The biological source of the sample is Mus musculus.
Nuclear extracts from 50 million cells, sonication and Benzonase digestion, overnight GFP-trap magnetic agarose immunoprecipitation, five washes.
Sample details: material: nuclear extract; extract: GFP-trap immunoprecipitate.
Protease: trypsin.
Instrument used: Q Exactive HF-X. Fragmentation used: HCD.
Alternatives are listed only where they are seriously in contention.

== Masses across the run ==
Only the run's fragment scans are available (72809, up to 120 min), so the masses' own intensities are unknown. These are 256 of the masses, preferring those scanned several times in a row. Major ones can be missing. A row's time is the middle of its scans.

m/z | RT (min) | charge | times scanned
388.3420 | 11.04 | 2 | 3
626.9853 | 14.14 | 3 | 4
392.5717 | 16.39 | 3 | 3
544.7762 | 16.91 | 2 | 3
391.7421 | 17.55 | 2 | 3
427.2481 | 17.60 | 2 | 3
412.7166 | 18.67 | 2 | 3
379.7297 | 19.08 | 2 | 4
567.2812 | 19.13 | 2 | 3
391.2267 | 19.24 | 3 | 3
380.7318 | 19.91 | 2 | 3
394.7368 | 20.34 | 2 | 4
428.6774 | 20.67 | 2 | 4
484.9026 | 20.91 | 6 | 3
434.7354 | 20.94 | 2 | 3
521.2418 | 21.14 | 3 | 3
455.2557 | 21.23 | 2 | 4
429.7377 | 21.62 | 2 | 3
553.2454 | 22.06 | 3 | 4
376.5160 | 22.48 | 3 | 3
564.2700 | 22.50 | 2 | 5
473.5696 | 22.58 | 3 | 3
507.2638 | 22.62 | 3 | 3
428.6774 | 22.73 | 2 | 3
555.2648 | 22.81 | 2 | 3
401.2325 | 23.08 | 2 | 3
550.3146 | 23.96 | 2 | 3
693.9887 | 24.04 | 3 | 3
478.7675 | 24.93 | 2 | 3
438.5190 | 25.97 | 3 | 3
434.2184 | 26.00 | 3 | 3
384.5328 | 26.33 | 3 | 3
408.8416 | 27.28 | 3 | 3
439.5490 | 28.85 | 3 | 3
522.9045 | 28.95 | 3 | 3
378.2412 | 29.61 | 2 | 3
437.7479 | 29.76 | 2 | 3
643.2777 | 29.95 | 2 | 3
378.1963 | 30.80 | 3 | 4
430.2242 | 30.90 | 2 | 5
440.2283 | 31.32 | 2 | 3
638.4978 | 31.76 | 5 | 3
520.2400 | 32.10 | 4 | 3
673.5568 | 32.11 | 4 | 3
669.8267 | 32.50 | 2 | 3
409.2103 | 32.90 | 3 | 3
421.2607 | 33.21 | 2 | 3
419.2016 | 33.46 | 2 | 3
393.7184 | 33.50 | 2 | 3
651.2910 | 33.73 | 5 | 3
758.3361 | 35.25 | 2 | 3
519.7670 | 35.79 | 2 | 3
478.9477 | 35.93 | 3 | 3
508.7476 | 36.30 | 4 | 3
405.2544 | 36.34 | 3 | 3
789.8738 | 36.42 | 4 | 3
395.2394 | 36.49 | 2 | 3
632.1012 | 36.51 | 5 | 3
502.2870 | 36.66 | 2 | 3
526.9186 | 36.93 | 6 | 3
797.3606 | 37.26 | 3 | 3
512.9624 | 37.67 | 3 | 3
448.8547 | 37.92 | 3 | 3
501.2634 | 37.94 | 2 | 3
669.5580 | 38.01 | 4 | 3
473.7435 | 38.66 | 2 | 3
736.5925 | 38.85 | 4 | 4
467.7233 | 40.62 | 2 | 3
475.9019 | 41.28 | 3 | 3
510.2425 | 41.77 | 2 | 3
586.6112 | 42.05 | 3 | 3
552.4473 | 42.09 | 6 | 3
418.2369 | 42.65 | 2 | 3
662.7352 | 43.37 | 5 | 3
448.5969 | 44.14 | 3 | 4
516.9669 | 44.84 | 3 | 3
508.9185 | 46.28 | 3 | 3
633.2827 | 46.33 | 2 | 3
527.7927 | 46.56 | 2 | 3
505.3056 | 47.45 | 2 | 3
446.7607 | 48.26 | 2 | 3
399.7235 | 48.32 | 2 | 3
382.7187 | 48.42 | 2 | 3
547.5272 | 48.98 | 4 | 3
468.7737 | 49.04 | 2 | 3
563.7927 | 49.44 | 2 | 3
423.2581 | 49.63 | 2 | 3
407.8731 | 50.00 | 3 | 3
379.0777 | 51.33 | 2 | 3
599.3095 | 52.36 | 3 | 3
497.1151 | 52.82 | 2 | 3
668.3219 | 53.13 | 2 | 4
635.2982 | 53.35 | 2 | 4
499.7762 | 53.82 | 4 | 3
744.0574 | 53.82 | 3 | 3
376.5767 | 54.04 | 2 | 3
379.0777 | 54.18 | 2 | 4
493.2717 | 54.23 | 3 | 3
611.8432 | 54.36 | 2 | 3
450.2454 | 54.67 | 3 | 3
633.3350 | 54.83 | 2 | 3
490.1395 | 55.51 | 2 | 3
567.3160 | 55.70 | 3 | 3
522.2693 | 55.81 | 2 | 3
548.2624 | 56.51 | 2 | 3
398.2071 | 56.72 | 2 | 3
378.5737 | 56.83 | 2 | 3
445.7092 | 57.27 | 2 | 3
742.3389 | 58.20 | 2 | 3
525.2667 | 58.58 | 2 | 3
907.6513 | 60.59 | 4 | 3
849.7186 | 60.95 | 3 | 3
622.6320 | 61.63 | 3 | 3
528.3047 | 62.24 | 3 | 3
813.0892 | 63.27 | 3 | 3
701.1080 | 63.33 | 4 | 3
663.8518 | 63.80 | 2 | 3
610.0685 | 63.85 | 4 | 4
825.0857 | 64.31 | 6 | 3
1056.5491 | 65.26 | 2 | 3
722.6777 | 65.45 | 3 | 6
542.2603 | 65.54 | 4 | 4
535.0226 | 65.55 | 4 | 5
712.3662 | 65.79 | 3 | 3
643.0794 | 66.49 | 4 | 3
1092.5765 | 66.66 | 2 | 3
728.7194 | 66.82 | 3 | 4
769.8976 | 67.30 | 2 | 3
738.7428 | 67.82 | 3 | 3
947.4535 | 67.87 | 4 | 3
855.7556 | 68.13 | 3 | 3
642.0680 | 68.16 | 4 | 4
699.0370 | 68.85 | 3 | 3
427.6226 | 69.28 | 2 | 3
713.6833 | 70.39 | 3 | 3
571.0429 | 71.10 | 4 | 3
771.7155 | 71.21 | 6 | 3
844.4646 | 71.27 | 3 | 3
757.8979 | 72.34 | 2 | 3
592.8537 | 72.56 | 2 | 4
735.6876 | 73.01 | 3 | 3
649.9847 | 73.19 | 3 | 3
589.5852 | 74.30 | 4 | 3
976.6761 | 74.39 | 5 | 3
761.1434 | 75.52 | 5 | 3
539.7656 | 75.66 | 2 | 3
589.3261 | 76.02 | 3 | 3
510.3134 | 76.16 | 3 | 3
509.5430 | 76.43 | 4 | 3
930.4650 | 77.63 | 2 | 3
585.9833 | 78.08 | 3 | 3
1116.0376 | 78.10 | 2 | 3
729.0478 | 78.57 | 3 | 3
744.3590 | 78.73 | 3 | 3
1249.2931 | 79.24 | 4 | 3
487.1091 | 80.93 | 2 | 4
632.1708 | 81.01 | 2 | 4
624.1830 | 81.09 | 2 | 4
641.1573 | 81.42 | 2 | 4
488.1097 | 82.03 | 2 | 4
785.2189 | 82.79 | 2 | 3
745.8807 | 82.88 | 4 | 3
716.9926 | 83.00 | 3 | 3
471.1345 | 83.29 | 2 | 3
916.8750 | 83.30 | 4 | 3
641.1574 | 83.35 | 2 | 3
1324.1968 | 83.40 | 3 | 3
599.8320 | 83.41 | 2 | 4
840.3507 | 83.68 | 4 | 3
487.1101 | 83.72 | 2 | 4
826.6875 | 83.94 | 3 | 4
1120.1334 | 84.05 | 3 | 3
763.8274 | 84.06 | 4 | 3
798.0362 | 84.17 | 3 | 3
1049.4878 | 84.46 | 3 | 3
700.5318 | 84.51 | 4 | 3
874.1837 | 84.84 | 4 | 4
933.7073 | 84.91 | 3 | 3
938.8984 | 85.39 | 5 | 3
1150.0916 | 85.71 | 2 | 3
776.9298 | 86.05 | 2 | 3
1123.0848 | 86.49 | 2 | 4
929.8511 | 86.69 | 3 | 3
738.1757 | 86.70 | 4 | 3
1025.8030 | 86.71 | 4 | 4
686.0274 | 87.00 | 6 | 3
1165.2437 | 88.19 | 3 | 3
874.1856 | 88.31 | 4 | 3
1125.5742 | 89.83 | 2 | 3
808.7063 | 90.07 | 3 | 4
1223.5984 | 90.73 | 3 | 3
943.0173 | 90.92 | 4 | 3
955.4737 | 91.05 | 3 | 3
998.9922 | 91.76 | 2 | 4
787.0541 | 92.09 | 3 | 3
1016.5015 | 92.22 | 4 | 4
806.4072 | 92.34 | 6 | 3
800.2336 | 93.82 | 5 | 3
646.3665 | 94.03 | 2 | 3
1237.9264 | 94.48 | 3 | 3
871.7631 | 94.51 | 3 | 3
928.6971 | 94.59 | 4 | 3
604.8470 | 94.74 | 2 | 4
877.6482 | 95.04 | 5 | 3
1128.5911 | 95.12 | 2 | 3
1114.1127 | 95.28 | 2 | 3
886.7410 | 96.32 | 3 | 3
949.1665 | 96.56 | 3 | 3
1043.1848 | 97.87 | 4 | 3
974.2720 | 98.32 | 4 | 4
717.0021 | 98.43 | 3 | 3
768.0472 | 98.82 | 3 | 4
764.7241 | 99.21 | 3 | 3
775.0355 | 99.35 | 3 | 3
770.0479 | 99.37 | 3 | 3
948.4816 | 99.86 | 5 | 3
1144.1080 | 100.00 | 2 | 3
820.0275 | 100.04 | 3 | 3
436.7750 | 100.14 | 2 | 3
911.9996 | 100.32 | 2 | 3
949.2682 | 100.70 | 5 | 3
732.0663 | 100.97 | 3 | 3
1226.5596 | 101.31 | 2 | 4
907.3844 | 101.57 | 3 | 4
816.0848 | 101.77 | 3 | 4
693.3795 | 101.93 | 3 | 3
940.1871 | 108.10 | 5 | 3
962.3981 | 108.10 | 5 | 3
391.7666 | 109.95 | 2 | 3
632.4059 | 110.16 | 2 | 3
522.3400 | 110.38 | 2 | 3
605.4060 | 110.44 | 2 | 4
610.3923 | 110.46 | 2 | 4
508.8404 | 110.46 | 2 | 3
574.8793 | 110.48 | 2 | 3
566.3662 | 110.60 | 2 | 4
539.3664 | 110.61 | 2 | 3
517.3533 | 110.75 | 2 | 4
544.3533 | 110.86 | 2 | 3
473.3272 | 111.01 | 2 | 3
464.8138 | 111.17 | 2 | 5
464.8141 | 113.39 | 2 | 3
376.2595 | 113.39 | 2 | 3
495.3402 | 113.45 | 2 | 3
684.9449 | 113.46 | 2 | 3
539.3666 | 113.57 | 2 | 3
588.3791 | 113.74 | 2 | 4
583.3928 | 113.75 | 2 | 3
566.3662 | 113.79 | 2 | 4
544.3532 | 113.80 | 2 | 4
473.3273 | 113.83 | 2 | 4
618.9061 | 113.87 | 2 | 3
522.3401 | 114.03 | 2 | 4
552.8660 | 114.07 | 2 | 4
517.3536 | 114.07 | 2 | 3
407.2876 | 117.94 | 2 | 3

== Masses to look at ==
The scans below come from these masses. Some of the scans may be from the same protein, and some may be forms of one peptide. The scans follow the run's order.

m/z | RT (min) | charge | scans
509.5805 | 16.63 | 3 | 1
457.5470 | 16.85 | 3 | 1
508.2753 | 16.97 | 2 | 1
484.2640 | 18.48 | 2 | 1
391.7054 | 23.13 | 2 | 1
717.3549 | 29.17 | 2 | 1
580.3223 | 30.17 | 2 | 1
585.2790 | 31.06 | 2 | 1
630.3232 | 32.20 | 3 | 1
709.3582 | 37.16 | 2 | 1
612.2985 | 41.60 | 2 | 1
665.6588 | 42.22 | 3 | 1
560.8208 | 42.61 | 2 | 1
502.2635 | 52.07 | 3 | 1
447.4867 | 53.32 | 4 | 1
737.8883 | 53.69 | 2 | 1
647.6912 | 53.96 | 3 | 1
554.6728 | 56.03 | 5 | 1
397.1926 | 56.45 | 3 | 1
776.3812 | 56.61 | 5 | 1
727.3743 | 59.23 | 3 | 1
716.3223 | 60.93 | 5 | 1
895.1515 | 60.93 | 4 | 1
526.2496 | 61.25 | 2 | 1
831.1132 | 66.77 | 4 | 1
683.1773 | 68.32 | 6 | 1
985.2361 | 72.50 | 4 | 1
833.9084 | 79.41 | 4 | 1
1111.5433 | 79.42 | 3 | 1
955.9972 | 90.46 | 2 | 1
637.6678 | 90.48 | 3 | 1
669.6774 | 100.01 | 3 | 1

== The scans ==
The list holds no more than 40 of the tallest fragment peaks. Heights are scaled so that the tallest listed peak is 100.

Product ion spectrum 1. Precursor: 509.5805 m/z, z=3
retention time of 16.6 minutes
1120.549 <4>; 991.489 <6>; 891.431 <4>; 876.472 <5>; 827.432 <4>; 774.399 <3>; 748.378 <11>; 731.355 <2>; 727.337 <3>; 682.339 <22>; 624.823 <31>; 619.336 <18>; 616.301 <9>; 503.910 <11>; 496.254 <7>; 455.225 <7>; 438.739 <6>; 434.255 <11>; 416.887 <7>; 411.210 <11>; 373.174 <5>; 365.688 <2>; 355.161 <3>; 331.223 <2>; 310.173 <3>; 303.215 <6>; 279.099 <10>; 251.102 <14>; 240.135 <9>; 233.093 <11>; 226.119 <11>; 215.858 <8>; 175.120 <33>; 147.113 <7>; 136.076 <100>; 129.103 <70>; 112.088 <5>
Candidates, best first:
1. YDKEDKENAMKR (confidence 0.99)
Fragment assignments:
ion	m/z
immonium R-NH3	112.088
immonium Y	136.076
y1	175.120
a2	251.102
b2	279.099
y2	303.215
y5++	310.173
internal-DKE-H2O	355.161
y6-H2O++	365.688
internal-DKE	373.174
y10+++	416.887
y3	434.255
y7++	438.739
y11+++	455.225
y8++	496.254
precursor-NH3+++	503.910
y10-NH3++	616.301
y5	619.336
y10++	624.823
y11++	682.339
y6-NH3	731.355
y6	748.378
y7	876.472
y8	991.489
y9	1120.549

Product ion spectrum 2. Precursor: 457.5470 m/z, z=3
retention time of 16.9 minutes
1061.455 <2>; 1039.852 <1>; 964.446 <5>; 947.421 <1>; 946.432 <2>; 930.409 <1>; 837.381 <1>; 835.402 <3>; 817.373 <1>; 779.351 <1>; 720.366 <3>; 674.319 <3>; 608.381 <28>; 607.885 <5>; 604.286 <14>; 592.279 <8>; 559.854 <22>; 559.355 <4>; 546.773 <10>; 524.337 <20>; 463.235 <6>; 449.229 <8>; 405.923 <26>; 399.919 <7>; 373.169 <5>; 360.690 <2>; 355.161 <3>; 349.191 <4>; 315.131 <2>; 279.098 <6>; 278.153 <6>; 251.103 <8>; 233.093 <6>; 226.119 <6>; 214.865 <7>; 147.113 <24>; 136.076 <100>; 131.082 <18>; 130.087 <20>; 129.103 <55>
Relative to scan 1, the neutral mass is about 156.10 Da lighter. Shared peaks include that scan's b2. Moved by the same mass: that scan's y2 to 147.113 (y1 here), y3 to 278.153 (y2 here), y5 to 463.235 (y4 here), y6 to 592.279 (y5 here), y7 to 720.366 (y6 here).
Candidates, best first:
1. YDKEDKENAMK (confidence 0.99)
Fragment assignments:
ion	m/z
y1-H2O	129.103
y1-NH3	130.087
immonium Y	136.076
y1	147.113
a2	251.103
y2	278.153
b2	279.098
internal-ENA	315.131
y3	349.191
internal-DKE-H2O	355.161
y6++	360.690
internal-DKE	373.169
y4	463.235
y9++	546.773
y5	592.279
y10++	604.286
y6	720.366
b6	779.351
y7	835.402
y8-H2O	946.432
y8-NH3	947.421
y8	964.446

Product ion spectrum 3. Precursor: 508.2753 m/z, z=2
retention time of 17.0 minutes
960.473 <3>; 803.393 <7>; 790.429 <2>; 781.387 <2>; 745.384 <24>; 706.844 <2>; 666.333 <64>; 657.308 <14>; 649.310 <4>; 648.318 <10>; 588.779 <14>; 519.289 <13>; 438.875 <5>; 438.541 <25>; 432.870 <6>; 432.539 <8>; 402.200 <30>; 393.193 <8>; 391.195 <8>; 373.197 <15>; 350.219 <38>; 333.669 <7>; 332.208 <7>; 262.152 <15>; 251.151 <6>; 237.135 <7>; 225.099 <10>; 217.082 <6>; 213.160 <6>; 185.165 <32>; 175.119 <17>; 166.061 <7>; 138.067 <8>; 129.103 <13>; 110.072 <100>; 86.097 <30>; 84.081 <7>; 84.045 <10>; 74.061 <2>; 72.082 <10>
Candidates, best first:
1. VLHPEQHR (confidence 0.85)
Fragment assignments:
ion	m/z
immonium V	72.082
immonium E-H2O	84.045
immonium L/I	86.097
immonium H	110.072
y1	175.119
a2	185.165
b2	213.160
internal-LH	251.151
b3-H2O	332.208
y5++	333.669
b3	350.219
y6-H2O++	393.193
y6++	402.200
y5-H2O	648.318
y5-NH3	649.310
y5	666.333
y6	803.393
Likely interfering peptide: IVHSESQPEKESR, charge 3, m/z 509.26; its peaks: y2 262.152, y3 391.195, y4 519.289, y6 745.384, b7 781.387, y8 960.473

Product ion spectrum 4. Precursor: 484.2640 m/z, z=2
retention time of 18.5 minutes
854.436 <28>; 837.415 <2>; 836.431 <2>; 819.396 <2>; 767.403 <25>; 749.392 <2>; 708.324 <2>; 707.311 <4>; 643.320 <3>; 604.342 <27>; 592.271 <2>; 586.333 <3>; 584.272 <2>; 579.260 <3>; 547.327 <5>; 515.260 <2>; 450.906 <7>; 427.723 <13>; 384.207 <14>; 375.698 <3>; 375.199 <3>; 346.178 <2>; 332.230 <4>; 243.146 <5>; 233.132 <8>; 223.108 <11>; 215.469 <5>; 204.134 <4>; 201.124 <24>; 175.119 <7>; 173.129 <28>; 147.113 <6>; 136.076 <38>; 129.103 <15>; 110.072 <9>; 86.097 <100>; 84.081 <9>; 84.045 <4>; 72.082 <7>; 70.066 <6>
Candidates, best first:
1. ISYGTNKGK (confidence 0.99)
Fragment assignments:
ion	m/z
immonium K-NH3	84.081
immonium L/I	86.097
y1-H2O	129.103
immonium Y	136.076
y1	147.113
a2	173.129
b2	201.124
y2	204.134
internal-NK	243.146
y3	332.230
b3-H2O	346.178
y7-H2O++	375.199
y7++	384.207
y8++	427.723
y6-H2O	586.333
y6	604.342
y7-H2O	749.392
y7	767.403
y8-H2O	836.431
y8-NH3	837.415
y8	854.436

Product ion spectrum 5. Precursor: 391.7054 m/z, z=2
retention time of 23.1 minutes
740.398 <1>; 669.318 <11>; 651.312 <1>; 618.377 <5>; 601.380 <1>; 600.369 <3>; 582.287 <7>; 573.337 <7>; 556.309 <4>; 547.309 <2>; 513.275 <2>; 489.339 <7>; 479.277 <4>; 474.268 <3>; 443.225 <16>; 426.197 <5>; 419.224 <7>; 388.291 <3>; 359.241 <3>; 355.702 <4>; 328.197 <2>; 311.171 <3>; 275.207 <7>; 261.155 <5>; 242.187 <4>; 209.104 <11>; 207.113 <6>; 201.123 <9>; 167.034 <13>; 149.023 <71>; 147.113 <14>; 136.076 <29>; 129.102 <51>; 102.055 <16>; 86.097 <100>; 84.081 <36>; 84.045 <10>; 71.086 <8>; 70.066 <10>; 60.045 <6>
Against scan 4, this peptide measures about 185.12 Da lighter. Recurring here: that scan's b2 and y1. Moved by the same mass: scan 4's y6 to 419.224 (y4 here), y7 to 582.287 (y5 here), y8 to 669.318 (y6 here).
Candidates, best first:
1. ISYGTNK (confidence 0.99)
Fragment assignments:
ion	m/z
immonium S	60.045
immonium K-NH3	84.081
immonium L/I	86.097
y1-H2O	129.102
immonium Y	136.076
y1	147.113
b2	201.123
y2	261.155
y4	419.224
y5	582.287
y6-H2O	651.312
y6	669.318

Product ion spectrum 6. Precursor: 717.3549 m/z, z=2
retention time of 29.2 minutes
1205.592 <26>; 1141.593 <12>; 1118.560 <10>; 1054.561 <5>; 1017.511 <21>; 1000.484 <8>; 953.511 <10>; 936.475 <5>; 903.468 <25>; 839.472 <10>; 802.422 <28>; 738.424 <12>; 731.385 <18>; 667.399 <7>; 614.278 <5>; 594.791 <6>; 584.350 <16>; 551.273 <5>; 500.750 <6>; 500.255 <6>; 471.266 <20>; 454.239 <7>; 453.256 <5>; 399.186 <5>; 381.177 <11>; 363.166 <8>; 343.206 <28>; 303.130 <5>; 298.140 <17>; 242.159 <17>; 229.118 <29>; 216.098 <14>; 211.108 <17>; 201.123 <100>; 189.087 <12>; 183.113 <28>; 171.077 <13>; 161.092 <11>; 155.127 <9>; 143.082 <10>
Candidates, best first:
1. EVSTNTAM[Oxidation]IQTSK[Label:13C(6)15N(2)] (confidence 0.99)
Fragment assignments:
ion	m/z
y1	155.127
internal-ST-CO	161.092
internal-ST-H2O	171.077
internal-ST	189.087
a2	201.123
b2-H2O	211.108
internal-TN	216.098
b2	229.118
y2	242.159
b3-H2O	298.140
internal-STN	303.130
y3	343.206
b4-H2O	399.186
y4-H2O	453.256
y4-NH3	454.239
y4	471.266
y9-H2O++	500.255
y9-NH3++	500.750
y10-NH3++	551.273
y5	584.350
y11-NH3++	594.791
b6-H2O	614.278
y6	731.385
y7-CH4SO	738.424
y7	802.422
y8-CH4SO	839.472
y8	903.468
y9-CH4SO	953.511
y9-NH3	1000.484
y9	1017.511
y10-CH4SO	1054.561
y10	1118.560
y11-CH4SO	1141.593
y11	1205.592

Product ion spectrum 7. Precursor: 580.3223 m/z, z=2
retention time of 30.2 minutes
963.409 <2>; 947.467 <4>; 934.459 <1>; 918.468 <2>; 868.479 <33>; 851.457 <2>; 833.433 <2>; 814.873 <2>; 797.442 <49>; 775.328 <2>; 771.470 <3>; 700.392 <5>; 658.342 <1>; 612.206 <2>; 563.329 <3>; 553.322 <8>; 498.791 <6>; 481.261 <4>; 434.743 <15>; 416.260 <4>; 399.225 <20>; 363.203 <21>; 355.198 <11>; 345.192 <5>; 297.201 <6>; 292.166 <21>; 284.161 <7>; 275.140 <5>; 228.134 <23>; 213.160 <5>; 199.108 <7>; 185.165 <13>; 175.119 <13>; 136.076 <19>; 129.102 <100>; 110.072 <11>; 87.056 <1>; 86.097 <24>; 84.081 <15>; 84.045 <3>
Candidates, best first:
1. YKAPFHQLR (confidence 0.99)
Fragment assignments:
ion	m/z
immonium Q-NH3	84.045
immonium K-NH3	84.081
immonium L/I	86.097
immonium H	110.072
immonium Y	136.076
y1	175.119
b2-NH3	275.140
b2	292.166
b3-H2O	345.192
b3	363.203
y6++	399.225
y3	416.260
y7++	434.743
y8++	498.791
y4	553.322
y5	700.392
y6	797.442
y7-NH3	851.457
y7	868.479

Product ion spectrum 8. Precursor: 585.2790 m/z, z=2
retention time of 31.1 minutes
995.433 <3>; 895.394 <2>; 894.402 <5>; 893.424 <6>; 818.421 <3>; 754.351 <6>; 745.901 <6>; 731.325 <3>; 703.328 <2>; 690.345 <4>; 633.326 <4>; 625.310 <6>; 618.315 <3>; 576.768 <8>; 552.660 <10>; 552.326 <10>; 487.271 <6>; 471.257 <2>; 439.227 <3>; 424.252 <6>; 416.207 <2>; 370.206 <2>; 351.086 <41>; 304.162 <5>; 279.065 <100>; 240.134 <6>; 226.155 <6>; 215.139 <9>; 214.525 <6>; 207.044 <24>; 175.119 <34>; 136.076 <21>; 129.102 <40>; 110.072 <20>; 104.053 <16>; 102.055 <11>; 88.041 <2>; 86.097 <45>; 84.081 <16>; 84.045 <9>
Candidates, best first:
1. MQREWYTR (confidence 0.99)
Fragment assignments:
ion	m/z
immonium E-H2O	84.045
immonium E	102.055
immonium M	104.053
immonium Y	136.076
y1	175.119
b3	416.207
y3	439.227
precursor-NH3++	576.768
y4	625.310
b5	731.325
y5	754.351
y6-NH3	893.424
b6	894.402
b7	995.433

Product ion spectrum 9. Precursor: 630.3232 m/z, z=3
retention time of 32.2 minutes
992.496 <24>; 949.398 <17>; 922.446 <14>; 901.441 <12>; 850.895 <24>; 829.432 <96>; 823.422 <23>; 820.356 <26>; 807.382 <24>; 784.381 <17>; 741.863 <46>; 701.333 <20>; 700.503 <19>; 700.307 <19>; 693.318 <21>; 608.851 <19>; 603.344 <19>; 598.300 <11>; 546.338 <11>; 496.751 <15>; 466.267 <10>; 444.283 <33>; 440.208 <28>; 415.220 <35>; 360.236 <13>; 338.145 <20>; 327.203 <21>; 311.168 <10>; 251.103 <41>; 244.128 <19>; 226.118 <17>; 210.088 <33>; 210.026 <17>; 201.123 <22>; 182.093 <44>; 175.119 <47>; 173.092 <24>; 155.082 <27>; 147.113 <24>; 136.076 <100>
Candidates, best first:
1. KDPVNETLYPEHYRK (confidence 0.90)
Fragment assignments:
ion	m/z
immonium Y	136.076
y1	147.113
b2-H2O	226.118
b2	244.128
y6++	415.220
y7++	496.751
b7	784.381
y13++	823.422
y6	829.432
y7	992.496

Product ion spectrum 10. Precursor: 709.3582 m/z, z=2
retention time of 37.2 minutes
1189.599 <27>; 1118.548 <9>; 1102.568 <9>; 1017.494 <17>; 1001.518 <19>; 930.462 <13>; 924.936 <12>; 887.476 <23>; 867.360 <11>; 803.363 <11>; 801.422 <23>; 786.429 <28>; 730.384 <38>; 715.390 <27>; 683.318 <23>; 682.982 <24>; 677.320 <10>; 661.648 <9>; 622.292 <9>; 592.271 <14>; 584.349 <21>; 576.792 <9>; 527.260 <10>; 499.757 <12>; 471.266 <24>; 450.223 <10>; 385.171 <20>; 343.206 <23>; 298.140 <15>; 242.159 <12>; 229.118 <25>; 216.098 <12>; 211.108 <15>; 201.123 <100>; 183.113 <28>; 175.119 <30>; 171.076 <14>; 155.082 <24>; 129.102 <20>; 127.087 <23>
Against scan 6, this peptide measures about 15.99 Da lighter. The peaks in common include that scan's b2, y2, y3, y4 and y5. Shifted by that mass: that scan's y6 to 715.390, y7 to 786.429, y8 to 887.476, y9 to 1001.518, y10 to 1102.568.
Candidates, best first:
1. EVSTNTAMIQTSK[Label:13C(6)15N(2)] (confidence 0.99)
Fragment assignments:
ion	m/z
a2	201.123
b2-H2O	211.108
internal-TN	216.098
b2	229.118
y2	242.159
b3-H2O	298.140
y3	343.206
y4	471.266
y5	584.349
y6	715.390
y7	786.429
y8	887.476
y9	1001.518
y10	1102.568
y11	1189.599

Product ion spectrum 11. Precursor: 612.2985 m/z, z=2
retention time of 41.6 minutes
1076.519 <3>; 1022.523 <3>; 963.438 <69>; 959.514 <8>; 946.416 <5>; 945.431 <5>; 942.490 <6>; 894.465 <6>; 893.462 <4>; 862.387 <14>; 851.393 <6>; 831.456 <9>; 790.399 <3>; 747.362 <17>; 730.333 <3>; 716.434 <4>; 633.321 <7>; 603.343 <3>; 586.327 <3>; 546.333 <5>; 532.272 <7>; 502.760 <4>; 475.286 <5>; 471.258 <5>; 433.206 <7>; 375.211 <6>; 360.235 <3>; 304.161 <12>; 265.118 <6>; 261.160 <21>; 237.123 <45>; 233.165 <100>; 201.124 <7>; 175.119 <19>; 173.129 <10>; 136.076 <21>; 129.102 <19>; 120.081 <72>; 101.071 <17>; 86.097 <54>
Candidates, best first:
1. FITDNTVEER (confidence 0.99)
Fragment assignments:
ion	m/z
immonium L/I	86.097
immonium F	120.081
internal-TV-CO	173.129
y1	175.119
internal-TV	201.124
a2	233.165
b2	261.160
y2	304.161
y3	433.206
y4	532.272
y5	633.321
y6-NH3	730.333
y6	747.362
y7	862.387
y8-H2O	945.431
y8-NH3	946.416
y8	963.438
y9	1076.519

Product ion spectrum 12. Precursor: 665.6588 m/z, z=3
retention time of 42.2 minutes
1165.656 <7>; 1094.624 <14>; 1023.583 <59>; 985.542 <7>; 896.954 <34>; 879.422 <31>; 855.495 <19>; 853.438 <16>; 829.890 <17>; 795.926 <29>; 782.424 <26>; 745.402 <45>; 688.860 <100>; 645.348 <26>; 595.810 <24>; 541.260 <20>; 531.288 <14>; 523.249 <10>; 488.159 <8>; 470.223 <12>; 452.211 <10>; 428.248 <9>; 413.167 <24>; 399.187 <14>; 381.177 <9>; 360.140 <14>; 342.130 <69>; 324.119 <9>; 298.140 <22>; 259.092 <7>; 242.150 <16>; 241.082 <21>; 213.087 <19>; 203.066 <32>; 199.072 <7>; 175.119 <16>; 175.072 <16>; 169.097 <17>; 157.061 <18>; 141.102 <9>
Candidates, best first:
1. SDSDTLSVETSPSSVATRR (confidence 0.99)
Fragment assignments:
ion	m/z
a2	175.072
y1	175.119
b2	203.066
y8-H2O++	428.248
b5-H2O	488.159
y10++	531.288
y11++	595.810
y12++	645.348
y13++	688.860
y14++	745.402
y15++	795.926
y16++	853.438
y17++	896.954

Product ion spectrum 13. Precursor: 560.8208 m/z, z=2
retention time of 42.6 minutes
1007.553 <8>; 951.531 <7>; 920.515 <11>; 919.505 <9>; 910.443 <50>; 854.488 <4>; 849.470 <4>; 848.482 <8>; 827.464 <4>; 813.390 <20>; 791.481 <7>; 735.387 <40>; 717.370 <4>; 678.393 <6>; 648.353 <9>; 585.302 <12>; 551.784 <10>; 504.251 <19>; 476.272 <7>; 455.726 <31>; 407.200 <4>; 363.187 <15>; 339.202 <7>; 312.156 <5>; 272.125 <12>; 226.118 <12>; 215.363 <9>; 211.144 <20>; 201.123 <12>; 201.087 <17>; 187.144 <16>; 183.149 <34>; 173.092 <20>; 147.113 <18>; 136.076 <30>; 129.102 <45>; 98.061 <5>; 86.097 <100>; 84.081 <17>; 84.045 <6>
Candidates, best first:
1. LSEIVREFK (confidence 0.99)
Fragment assignments:
ion	m/z
immonium E-H2O	84.045
immonium K-NH3	84.081
immonium L/I	86.097
y1-H2O	129.102
y1	147.113
b2	201.123
b3-H2O	312.156
y5	678.393
y6	791.481
b7	827.464
y7	920.515
y8	1007.553
Likely interfering peptide: EAALSTALSEK, charge 2, m/z 560.30; its peaks: b2 201.087, b3 272.125, y3 363.187, y4 476.272, y6 648.353, y7 735.387, y9 919.505

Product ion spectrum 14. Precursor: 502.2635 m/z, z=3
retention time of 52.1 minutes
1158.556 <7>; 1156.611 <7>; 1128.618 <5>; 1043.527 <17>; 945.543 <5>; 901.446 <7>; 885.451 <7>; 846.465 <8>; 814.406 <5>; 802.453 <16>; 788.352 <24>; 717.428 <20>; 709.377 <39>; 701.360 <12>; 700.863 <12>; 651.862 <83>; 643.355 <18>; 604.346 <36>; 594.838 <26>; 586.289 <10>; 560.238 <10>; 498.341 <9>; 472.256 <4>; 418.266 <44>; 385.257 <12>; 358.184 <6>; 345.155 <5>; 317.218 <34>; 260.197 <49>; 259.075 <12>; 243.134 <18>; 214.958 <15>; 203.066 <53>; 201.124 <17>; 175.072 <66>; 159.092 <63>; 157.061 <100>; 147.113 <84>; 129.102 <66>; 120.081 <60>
Candidates, best first:
1. SDNSRVELWTGIK (confidence 0.99)
Fragment assignments:
ion	m/z
y1-H2O	129.102
y1	147.113
immonium W	159.092
a2	175.072
y4-NH3++	201.124
b2	203.066
internal-EL	243.134
y2	260.197
y3	317.218
internal-WTG	345.155
internal-NSR	358.184
y4	418.266
b5	560.238
y10++	594.838
y5	604.346
y11-NH3++	643.355
y11++	651.862
y12-NH3++	700.863
y12-NH3++ 13C	701.360
y12++	709.377
y6	717.428
b7	788.352
y7	846.465
b8	901.446
y8	945.543

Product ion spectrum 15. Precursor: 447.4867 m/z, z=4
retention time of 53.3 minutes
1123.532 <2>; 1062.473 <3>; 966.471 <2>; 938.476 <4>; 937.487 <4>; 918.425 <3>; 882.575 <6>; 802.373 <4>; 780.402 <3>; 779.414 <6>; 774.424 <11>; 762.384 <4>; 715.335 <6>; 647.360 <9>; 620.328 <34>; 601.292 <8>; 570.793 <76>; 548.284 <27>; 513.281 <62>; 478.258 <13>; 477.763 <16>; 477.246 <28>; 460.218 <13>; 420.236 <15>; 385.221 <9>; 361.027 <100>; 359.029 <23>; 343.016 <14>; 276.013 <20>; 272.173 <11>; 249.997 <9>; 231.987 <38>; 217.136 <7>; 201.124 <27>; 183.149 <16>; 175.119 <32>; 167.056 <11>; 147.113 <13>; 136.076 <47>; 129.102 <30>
Candidates, best first:
1. KANYAVDAYFREALR (confidence 0.90)
Fragment assignments:
ion	m/z
immonium Y	136.076
y1	175.119
b4-NH3	460.218
b4	477.246
y7++	477.763
y8++	513.281
b5	548.284
y9++	570.793
y10++	620.328
b7	762.384
y6-NH3	774.424
y7-NH3	937.487

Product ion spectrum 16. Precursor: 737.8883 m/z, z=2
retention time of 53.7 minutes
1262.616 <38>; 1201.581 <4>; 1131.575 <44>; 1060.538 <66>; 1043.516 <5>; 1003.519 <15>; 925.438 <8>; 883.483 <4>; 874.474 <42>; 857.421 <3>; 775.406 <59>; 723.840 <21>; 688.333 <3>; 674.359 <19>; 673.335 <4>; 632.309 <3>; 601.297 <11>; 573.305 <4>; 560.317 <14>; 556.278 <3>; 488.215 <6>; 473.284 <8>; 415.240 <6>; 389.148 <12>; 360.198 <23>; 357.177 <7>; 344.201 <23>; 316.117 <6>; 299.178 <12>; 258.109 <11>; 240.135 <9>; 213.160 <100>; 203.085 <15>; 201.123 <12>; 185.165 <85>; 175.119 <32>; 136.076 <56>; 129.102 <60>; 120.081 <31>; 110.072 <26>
Candidates, best first:
1. LVMAGEVTNSLGQR (confidence 0.99)
Fragment assignments:
ion	m/z
y1	175.119
a2	185.165
internal-VT	201.123
internal-MA	203.085
b2	213.160
internal-AGE	258.109
b3	344.201
internal-AGEV	357.177
y3	360.198
internal-MAGE	389.148
b4	415.240
y4	473.284
y5	560.317
a6	573.305
b6	601.297
y6	674.359
y7	775.406
y8	874.474
y9	1003.519
y10-NH3	1043.516
y10	1060.538
y11	1131.575
y12	1262.616

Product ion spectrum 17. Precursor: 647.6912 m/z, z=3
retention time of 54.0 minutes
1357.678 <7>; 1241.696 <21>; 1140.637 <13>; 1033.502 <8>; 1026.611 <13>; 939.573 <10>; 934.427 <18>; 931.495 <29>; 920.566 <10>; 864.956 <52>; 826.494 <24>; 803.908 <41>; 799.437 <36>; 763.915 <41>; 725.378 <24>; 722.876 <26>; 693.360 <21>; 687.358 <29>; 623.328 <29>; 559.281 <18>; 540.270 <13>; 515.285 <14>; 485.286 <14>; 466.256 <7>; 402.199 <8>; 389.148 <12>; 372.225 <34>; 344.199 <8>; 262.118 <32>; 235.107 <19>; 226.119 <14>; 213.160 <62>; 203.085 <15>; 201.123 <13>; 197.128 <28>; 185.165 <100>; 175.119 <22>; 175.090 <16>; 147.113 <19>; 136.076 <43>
Relative to scan 16, this peptide measures about 466.29 Da heavier. Recurring here: scan 16's b2 and b3. Moved by the same mass: scan 16's y3 to 826.494 (y7 here), y4 to 939.573 (y8 here), y5 to 1026.611 (y9 here), y6 to 1140.637 (y10 here), y7 to 1241.696 (y11 here).
Candidates, best first:
1. LVMAGEVTNSLGQRLPQK (confidence 0.99)
Fragment assignments:
ion	m/z
y1	147.113
internal-MA-CO	175.090
a2	185.165
internal-VT	201.123
internal-MA	203.085
b2	213.160
internal-PQ	226.119
b3	344.199
y3	372.225
internal-MAGE	389.148
internal-VTNS	402.199
y14++	763.915
y15++	799.437
y7	826.494
y16++	864.956
y8	939.573
y9	1026.611
y10	1140.637
y11	1241.696

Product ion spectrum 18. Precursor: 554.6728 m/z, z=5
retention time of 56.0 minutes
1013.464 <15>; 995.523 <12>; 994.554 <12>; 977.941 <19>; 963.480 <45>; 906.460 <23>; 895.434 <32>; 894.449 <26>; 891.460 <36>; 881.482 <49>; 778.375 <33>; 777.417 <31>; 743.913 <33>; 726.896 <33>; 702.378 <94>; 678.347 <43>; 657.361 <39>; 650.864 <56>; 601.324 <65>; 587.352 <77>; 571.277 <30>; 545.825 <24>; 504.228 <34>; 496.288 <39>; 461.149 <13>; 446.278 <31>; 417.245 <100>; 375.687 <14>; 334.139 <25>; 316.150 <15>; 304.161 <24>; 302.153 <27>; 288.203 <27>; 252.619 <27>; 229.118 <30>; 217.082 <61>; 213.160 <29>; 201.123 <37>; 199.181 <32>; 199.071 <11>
Candidates, best first:
1. HGATHVFASKESEITDEDIDGILER (confidence 0.90)
Fragment assignments:
ion	m/z
b5++	252.619
b6++	302.153
y2	304.161
b7++	375.687
y3	417.245
internal-TDED	461.149
b5	504.228
y5	587.352
y6	702.378
b18++	977.941

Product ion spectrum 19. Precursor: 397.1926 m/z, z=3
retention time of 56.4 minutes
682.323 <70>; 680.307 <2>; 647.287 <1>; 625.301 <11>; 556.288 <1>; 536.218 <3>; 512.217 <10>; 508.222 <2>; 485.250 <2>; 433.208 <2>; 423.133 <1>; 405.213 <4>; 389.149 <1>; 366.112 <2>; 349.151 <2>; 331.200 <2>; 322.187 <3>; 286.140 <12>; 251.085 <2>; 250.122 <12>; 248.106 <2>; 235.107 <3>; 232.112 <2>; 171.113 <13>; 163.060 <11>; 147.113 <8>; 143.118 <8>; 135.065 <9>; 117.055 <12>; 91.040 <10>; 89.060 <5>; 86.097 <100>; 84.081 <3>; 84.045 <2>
Candidates, best first:
1. ANYAVDAYFR (confidence 0.90)
Fragment assignments:
ion	m/z
y2	322.187
b3	349.151
y3	485.250
y4	556.288

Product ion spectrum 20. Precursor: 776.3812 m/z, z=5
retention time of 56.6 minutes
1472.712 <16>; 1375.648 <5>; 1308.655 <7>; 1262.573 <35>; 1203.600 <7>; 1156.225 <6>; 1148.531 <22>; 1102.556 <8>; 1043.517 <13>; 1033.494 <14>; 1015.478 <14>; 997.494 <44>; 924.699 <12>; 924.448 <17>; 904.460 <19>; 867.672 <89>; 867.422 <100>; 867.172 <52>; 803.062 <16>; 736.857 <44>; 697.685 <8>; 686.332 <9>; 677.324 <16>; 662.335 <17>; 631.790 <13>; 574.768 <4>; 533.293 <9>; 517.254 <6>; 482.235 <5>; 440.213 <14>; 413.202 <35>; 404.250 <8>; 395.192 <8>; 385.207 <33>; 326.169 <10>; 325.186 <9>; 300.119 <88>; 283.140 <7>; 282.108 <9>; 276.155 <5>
Candidates, best first:
1. SPDLPNAAQAQKEEQLKIDEAEPLNDEELEEKEK (confidence 0.90)
Fragment assignments:
ion	m/z
y2	276.155
b3-H2O	282.108
internal-PNA	283.140
b3	300.119
internal-LPN	325.186
internal-PDL	326.169
a4	385.207
b4-H2O	395.192
y3	404.250
b4	413.202
internal-DLPN	440.213
internal-PNAAQ	482.235
y8++	517.254
y4	533.293
y9++	574.768
y10++	631.790
y5	662.335
y17+++	677.324
y12++	736.857
y7	904.460
y17++	1015.478
y8	1033.494
y9	1148.531
b22++	1203.600
y10	1262.573
b24++	1308.655
y11	1375.648
y12	1472.712

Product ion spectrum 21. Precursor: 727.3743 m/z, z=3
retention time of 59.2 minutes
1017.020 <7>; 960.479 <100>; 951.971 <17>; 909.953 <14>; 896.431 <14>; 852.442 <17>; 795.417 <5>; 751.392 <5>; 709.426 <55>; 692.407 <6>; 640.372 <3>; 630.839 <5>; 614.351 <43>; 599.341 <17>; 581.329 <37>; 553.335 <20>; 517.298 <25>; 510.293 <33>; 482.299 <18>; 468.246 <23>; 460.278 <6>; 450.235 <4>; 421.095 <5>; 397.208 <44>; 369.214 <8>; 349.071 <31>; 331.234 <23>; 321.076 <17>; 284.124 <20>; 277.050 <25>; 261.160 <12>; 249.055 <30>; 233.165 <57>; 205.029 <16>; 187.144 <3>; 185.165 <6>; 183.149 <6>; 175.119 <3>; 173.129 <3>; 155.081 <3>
Candidates, best first:
1. FITDNTVEERIVERAEMK (confidence 0.90)
Fragment assignments:
ion	m/z
a2	233.165
b2	261.160
y10++	630.839
y13++	795.417
y14++	852.442
y15++	909.953
y16++	960.479
y17++	1017.020

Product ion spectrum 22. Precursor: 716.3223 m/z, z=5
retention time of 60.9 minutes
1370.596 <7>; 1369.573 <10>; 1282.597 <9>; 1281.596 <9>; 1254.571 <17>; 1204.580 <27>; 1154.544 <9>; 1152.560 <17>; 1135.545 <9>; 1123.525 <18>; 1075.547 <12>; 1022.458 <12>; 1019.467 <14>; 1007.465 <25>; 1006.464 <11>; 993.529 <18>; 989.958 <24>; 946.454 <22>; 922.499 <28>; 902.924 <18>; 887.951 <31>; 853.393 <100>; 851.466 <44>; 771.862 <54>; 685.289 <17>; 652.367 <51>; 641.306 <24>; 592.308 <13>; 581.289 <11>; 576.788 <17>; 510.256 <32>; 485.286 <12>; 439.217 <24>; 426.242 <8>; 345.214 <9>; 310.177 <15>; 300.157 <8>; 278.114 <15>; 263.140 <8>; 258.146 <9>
Candidates, best first:
1. MGESSLRNFTMDTESSVYNFEGEDYREKQK (confidence 0.90)
Fragment assignments:
ion	m/z
y2-NH3	258.146
internal-VY	263.140
internal-YN	278.114
y6++	426.242
y9++	576.788
y10++	641.306
b12++	685.289
y12++	771.862
y6	851.466
y13++	853.393
y14++	902.924
y15++	946.454
y16++	989.958
b9	1022.458
b10	1123.525
y9-NH3	1135.545
y9	1152.560
b11	1254.571
y10	1281.596
y10 13C	1282.597
b12	1369.573

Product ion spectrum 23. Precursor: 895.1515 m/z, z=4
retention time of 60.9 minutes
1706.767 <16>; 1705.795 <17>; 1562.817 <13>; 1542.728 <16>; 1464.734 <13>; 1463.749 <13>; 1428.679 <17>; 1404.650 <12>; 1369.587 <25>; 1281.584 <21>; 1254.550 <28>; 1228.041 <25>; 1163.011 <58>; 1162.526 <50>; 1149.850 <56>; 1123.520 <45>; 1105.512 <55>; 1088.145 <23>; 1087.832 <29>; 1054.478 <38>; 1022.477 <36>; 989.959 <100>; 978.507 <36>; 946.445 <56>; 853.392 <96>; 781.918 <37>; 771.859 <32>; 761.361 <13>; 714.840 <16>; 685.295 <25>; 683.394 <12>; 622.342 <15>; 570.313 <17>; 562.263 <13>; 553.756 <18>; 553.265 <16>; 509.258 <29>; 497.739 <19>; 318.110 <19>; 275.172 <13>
The same neutral mass as scan 22, at another charge and at about the same time. Recurring here: scan 22's b10, b11, b12, b12++, y12++, y13++, y15++ and y16++.
Candidates, best first:
1. MGESSLRNFTMDTESSVYNFEGEDYREKQK (confidence 0.90)
Fragment assignments:
ion	m/z
y2	275.172
b3	318.110
b10-H2O++	553.265
b10-NH3++	553.756
b10++	562.263
b12++	685.295
y11++	714.840
b7	761.361
y12++	771.859
y13++	853.392
y15++	946.445
y16++	989.959
b9	1022.477
y17++	1054.478
b10-H2O	1105.512
b10	1123.520
y19++	1162.526
y20++	1228.041
b11	1254.550
b12	1369.587
y11	1428.679
y12	1542.728
y13	1705.795
Likely interfering peptide: IIVDELKQEVISTSSK, charge 2, m/z 895.00; its peaks: y5 509.258, b5 570.313, y6 622.342, b6 683.394, y9 978.507, y13 1463.749, y14 1562.817

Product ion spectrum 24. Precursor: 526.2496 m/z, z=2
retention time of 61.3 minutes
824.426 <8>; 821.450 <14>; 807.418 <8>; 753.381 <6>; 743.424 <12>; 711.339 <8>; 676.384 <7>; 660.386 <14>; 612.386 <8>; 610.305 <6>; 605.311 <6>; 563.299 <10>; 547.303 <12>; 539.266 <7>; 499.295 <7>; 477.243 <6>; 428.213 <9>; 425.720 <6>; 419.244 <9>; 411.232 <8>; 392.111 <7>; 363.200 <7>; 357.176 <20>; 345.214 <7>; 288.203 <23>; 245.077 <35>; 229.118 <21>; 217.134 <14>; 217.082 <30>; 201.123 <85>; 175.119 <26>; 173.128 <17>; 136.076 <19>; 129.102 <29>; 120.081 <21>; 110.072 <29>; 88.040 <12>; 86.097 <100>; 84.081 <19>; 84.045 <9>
Candidates, best first:
1. DEM[Oxidation]LQMIR (confidence 0.99)
Fragment assignments:
ion	m/z
immonium E-H2O	84.045
immonium L/I	86.097
a1	88.040
y1	175.119
a2	217.082
b2	245.077
y2	288.203
b3	392.111
y3	419.244
y4	547.303
y5	660.386
y6-CH4SO	743.424
y6	807.418
Likely interfering peptide: NRPGNALEKEVESIGAHLNAYSTR, charge 5, m/z 526.07; its peaks: y3 363.200, b5 539.266, b6 610.305, y6 711.339, y7 824.426

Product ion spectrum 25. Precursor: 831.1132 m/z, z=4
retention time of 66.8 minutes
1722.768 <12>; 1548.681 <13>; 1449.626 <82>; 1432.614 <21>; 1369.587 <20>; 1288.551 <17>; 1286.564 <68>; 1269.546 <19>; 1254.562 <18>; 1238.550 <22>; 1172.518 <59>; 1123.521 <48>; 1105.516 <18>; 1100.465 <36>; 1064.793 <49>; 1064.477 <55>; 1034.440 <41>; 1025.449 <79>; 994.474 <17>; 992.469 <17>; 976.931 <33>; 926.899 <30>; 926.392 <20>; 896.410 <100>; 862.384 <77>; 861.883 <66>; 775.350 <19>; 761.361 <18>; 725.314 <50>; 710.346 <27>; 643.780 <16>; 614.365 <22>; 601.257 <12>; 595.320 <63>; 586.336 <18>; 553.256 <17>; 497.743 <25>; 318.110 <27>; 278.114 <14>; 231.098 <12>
Against scan 22, the neutral mass is about 256.15 Da lighter. Shared peaks include that scan's b10, b11 and b12. Moved by the same mass, divided by the ion's charge: that scan's y6 to 595.320 (y4 here), y9 to 896.410 (y7 here), y10 to 1025.449 (y8 here), y12++ to 643.780 (y10++ here), y13++ to 725.314 (y11++ here).
Candidates, best first:
1. MGESSLRNFTMDTESSVYNFEGEDYREK (confidence 0.99)
Fragment assignments:
ion	m/z
internal-TE	231.098
internal-YN	278.114
b3	318.110
b10-H2O++	553.256
y4	595.320
y10++	643.780
y5	710.346
y11++	725.314
b7	761.361
y14++	861.883
y14++ 13C	862.384
y7	896.410
y16++	976.931
y8	1025.449
y17++	1034.440
b10-H2O	1105.516
b10	1123.521
y9	1172.518
b11	1254.562
y10-NH3	1269.546
y10	1286.564
b12	1369.587
y11-NH3	1432.614
y11	1449.626
y12	1548.681
y14	1722.768

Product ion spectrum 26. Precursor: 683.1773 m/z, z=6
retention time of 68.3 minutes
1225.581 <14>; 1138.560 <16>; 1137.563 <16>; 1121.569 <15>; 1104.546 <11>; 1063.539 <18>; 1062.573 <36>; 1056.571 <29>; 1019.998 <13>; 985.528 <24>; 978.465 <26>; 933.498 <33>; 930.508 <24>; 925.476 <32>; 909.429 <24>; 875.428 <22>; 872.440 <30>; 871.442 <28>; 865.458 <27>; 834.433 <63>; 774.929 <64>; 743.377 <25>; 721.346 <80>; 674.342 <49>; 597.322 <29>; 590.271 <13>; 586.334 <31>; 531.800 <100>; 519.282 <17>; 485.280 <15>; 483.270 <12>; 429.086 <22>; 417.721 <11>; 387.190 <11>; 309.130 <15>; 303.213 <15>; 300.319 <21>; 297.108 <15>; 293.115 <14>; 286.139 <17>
Candidates, best first:
1. LALQLHPDRNPDDPQAQEKFQDLGAAYEVLSDSEKR (confidence 0.60)
Fragment assignments:
ion	m/z
internal-DLG	286.139
y2	303.213
y7++	417.721
y4	519.282
y6	721.346
b13++	743.377
y7	834.433
y8	933.498
b18++	1019.998

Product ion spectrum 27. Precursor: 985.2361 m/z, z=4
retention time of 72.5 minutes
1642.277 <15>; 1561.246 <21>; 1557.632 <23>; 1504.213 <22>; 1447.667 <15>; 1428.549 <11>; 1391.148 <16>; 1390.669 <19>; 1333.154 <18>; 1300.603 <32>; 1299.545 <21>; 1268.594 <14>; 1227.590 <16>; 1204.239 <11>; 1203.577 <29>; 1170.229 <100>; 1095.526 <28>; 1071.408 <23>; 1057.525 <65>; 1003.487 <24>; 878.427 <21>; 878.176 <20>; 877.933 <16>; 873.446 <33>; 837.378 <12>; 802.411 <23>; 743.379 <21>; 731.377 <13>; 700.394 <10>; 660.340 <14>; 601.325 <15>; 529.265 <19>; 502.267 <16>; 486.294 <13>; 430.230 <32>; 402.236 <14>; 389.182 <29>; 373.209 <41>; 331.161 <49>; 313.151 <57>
Candidates, best first:
1. LALQLHPDRNPDDPQAQEKFQDLGAAYEVLSDSEK (confidence 0.60)
Fragment assignments:
ion	m/z
y6-NH3++	331.161
b13++	743.379
y12	1268.594
y25++	1390.669
y26++	1447.667

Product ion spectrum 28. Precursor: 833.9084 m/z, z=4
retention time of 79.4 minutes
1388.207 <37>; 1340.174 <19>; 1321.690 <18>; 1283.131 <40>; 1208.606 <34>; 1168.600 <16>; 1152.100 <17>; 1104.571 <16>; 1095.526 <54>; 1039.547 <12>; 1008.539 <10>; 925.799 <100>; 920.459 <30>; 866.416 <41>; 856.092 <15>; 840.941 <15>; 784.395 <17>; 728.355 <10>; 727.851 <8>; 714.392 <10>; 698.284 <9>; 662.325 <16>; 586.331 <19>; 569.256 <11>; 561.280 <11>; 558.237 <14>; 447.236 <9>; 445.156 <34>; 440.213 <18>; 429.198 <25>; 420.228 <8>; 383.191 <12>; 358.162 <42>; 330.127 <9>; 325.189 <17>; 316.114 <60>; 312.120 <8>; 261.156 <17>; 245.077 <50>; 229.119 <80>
Candidates, best first:
1. IDEAEPLNDEELEEKEKLLTQGFTNWNK (confidence 0.99)
Fragment assignments:
ion	m/z
b2	229.119
internal-DE	245.077
y2	261.156
internal-EAE-H2O	312.120
internal-DEA	316.114
internal-PLN	325.189
internal-EAE	330.127
b3	358.162
b4	429.198
internal-PLND	440.213
internal-DEAE	445.156
y3	447.236
b5	558.237
y4	561.280
internal-PLNDE	569.256
y5	662.325
y7	866.416
y23+++	925.799
y17++	1039.547
y9	1095.526
y19++	1168.600
y10	1208.606
y21++	1283.131
y11	1321.690
y23++	1388.207

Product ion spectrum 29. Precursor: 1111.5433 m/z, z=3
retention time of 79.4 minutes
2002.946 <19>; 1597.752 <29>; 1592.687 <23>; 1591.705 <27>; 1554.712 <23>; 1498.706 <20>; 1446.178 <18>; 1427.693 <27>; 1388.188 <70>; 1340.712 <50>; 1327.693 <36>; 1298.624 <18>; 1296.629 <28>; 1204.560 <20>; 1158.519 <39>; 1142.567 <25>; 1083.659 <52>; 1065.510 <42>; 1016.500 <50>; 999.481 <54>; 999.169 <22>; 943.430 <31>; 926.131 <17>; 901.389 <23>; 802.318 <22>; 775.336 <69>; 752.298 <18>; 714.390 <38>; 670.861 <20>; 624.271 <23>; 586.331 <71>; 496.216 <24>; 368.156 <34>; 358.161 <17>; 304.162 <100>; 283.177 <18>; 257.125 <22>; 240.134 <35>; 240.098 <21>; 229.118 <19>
The same neutral mass as scan 28, in a different charge state and at about the same time. The peaks in common include that scan's b2, b3 and y23++.
Candidates, best first:
1. IDEAEPLNDEELEEKEKLLTQGFTNWNK (confidence 0.60)
Fragment assignments:
ion	m/z
b2	229.118
b3	358.161
y23++	1388.188

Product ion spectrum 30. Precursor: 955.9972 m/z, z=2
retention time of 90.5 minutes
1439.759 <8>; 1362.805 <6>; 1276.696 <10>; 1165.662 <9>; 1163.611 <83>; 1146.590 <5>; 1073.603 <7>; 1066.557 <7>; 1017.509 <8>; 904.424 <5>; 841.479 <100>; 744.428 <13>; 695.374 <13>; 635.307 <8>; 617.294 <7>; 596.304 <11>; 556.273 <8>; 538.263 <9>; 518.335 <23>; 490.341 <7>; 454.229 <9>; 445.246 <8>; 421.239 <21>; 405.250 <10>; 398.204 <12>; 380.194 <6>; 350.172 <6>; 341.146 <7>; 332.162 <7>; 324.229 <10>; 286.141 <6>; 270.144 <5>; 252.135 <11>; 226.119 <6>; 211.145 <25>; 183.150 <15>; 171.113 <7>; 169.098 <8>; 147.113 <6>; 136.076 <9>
Candidates, best first:
1. LGDSVYLPPEAFTFNIK (confidence 0.90)
Fragment assignments:
ion	m/z
immonium Y	136.076
y1	147.113
b2	171.113
b3	286.141
internal-SVY-H2O	332.162
internal-SVY	350.172
b5-H2O	454.229
b6-H2O	617.294
b6	635.307
y9	1066.557
y10-NH3	1146.590
y10	1163.611
y11	1276.696
y12	1439.759

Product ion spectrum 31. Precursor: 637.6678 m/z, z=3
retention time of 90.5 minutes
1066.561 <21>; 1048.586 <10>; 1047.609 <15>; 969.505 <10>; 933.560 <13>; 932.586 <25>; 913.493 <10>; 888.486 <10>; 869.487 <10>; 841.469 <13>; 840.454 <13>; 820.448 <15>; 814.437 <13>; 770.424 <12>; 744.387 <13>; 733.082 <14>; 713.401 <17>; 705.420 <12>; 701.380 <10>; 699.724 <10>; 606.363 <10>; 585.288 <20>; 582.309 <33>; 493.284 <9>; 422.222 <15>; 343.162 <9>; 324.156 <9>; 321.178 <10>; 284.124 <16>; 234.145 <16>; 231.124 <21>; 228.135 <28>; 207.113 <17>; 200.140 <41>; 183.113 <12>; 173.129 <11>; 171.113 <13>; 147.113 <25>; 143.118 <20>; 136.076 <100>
Same neutral mass as scan 30, in a different charge state and at about the same time. Recurring here: scan 30's b2, y1 and y9.
Candidates, best first:
1. LGDSVYLPPEAFTFNIK (confidence 0.90)
Fragment assignments:
ion	m/z
immonium Y	136.076
a2	143.118
y1	147.113
b2	171.113
internal-PPE	324.156
y10++	582.309
y8	969.505
y9	1066.561

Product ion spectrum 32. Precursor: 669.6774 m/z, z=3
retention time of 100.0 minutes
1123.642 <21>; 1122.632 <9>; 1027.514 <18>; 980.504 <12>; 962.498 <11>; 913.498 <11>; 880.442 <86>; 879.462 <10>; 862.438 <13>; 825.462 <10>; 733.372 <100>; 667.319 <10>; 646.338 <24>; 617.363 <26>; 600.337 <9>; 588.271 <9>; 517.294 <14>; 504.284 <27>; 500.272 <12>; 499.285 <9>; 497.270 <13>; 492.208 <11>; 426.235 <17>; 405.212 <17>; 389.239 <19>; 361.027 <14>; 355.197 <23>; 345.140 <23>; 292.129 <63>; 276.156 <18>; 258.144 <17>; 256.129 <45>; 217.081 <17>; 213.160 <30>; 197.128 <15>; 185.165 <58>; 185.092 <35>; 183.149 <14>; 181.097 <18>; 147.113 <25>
Candidates, best first:
1. LVYQIFDTFFSEQIEK (confidence 0.99)
Fragment assignments:
ion	m/z
y1	147.113
a2	185.165
b2	213.160
internal-DT	217.081
y2-H2O	258.144
y2	276.156
internal-YQ	292.129
internal-SEQ	345.140
y3	389.239
internal-YQI	405.212
internal-FSEQ	492.208
y4-H2O	499.285
y4-NH3	500.272
b4	504.284
y4	517.294
b5-NH3	600.337
b5	617.363
y5	646.338
y6	733.372
b7-NH3	862.438
b7	879.462
y7	880.442
b8-H2O	962.498
b8	980.504
y8	1027.514

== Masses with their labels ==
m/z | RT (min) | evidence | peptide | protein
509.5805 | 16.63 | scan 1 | YDKEDKENAMKR | Dnmt1
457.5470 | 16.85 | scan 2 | YDKEDKENAMK | Dnmt1
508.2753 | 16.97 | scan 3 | VLHPEQHR | Dnmt1
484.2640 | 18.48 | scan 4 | ISYGTNKGK | Smarca5
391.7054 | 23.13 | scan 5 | ISYGTNK | Smarca5
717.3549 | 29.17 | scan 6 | EVSTNTAM[Oxidation]IQTSK[Label:13C(6)15N(2)] | -
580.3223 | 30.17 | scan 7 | YKAPFHQLR | Smarca5 (or a close relative)
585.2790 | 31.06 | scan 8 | MQREWYTR | Smarca5
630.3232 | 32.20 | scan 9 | KDPVNETLYPEHYRK | Dnmt1
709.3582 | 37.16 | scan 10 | EVSTNTAMIQTSK[Label:13C(6)15N(2)] | -
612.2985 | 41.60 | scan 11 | FITDNTVEER | Smarca5
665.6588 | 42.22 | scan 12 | SDSDTLSVETSPSSVATRR | Dnmt1
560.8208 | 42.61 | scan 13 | LSEIVREFK | Smarca5 (or a close relative)
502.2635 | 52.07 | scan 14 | SDNSRVELWTGIK | Selenoh
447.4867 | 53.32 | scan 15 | KANYAVDAYFREALR | Smarca5 (or a close relative)
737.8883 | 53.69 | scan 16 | LVMAGEVTNSLGQR | Dnmt1
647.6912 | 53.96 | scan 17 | LVMAGEVTNSLGQRLPQK | Dnmt1
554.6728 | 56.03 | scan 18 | HGATHVFASKESEITDEDIDGILER | Smarca5
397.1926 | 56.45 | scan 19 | ANYAVDAYFR | Smarca5 (or a close relative)
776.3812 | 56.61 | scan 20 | SPDLPNAAQAQKEEQLKIDEAEPLNDEELEEKEK | Smarca5
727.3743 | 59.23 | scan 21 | FITDNTVEERIVERAEMK | Smarca5
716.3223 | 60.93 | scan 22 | MGESSLRNFTMDTESSVYNFEGEDYREKQK | Smarca5
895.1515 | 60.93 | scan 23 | MGESSLRNFTMDTESSVYNFEGEDYREKQK | Smarca5
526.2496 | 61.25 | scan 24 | DEM[Oxidation]LQMIR | Smarca5
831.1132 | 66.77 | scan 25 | MGESSLRNFTMDTESSVYNFEGEDYREK | Smarca5
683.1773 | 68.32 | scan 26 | LALQLHPDRNPDDPQAQEKFQDLGAAYEVLSDSEKR (uncertain) | Dnajb11, if the peptide is right
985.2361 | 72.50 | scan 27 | LALQLHPDRNPDDPQAQEKFQDLGAAYEVLSDSEK (uncertain) | Dnajb11, if the peptide is right
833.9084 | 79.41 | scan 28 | IDEAEPLNDEELEEKEKLLTQGFTNWNK | Smarca5
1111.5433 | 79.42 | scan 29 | IDEAEPLNDEELEEKEKLLTQGFTNWNK (uncertain) | Smarca5, if the peptide is right
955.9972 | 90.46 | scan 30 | LGDSVYLPPEAFTFNIK | Dnmt1
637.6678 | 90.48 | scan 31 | LGDSVYLPPEAFTFNIK | Dnmt1
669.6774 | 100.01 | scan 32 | LVYQIFDTFFSEQIEK | Dnmt1

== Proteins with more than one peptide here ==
- Scans 1, 2, 3, 9, 12, 16, 17, 30, 31 and 32: 9 peptides of DNA (cytosine-5)-methyltransferase 1 (Dnmt1, P13864). These scans cover residues 140-158, 626-653, 939-955, 965-979, 1200-1217 and 1541-1548 of its 1620 residues.
- Scans 4, 5, 7, 8, 11, 13, 15, 18, 19, 20, 21, 22, 23, 24, 25 and 28: 15 peptides of SWI/SNF-related matrix-associated actin-dependent regulator of chromatin subfamily A member 5 (Smarca5, Q91ZW3). These scans cover residues 319-327, 418-425, 606-623, 647-679, 694-723, 738-752, 802-846 and 927-944 of its 1051 residues. 4 of the peptides could also come from a close relative. Scan 29 may belong here too.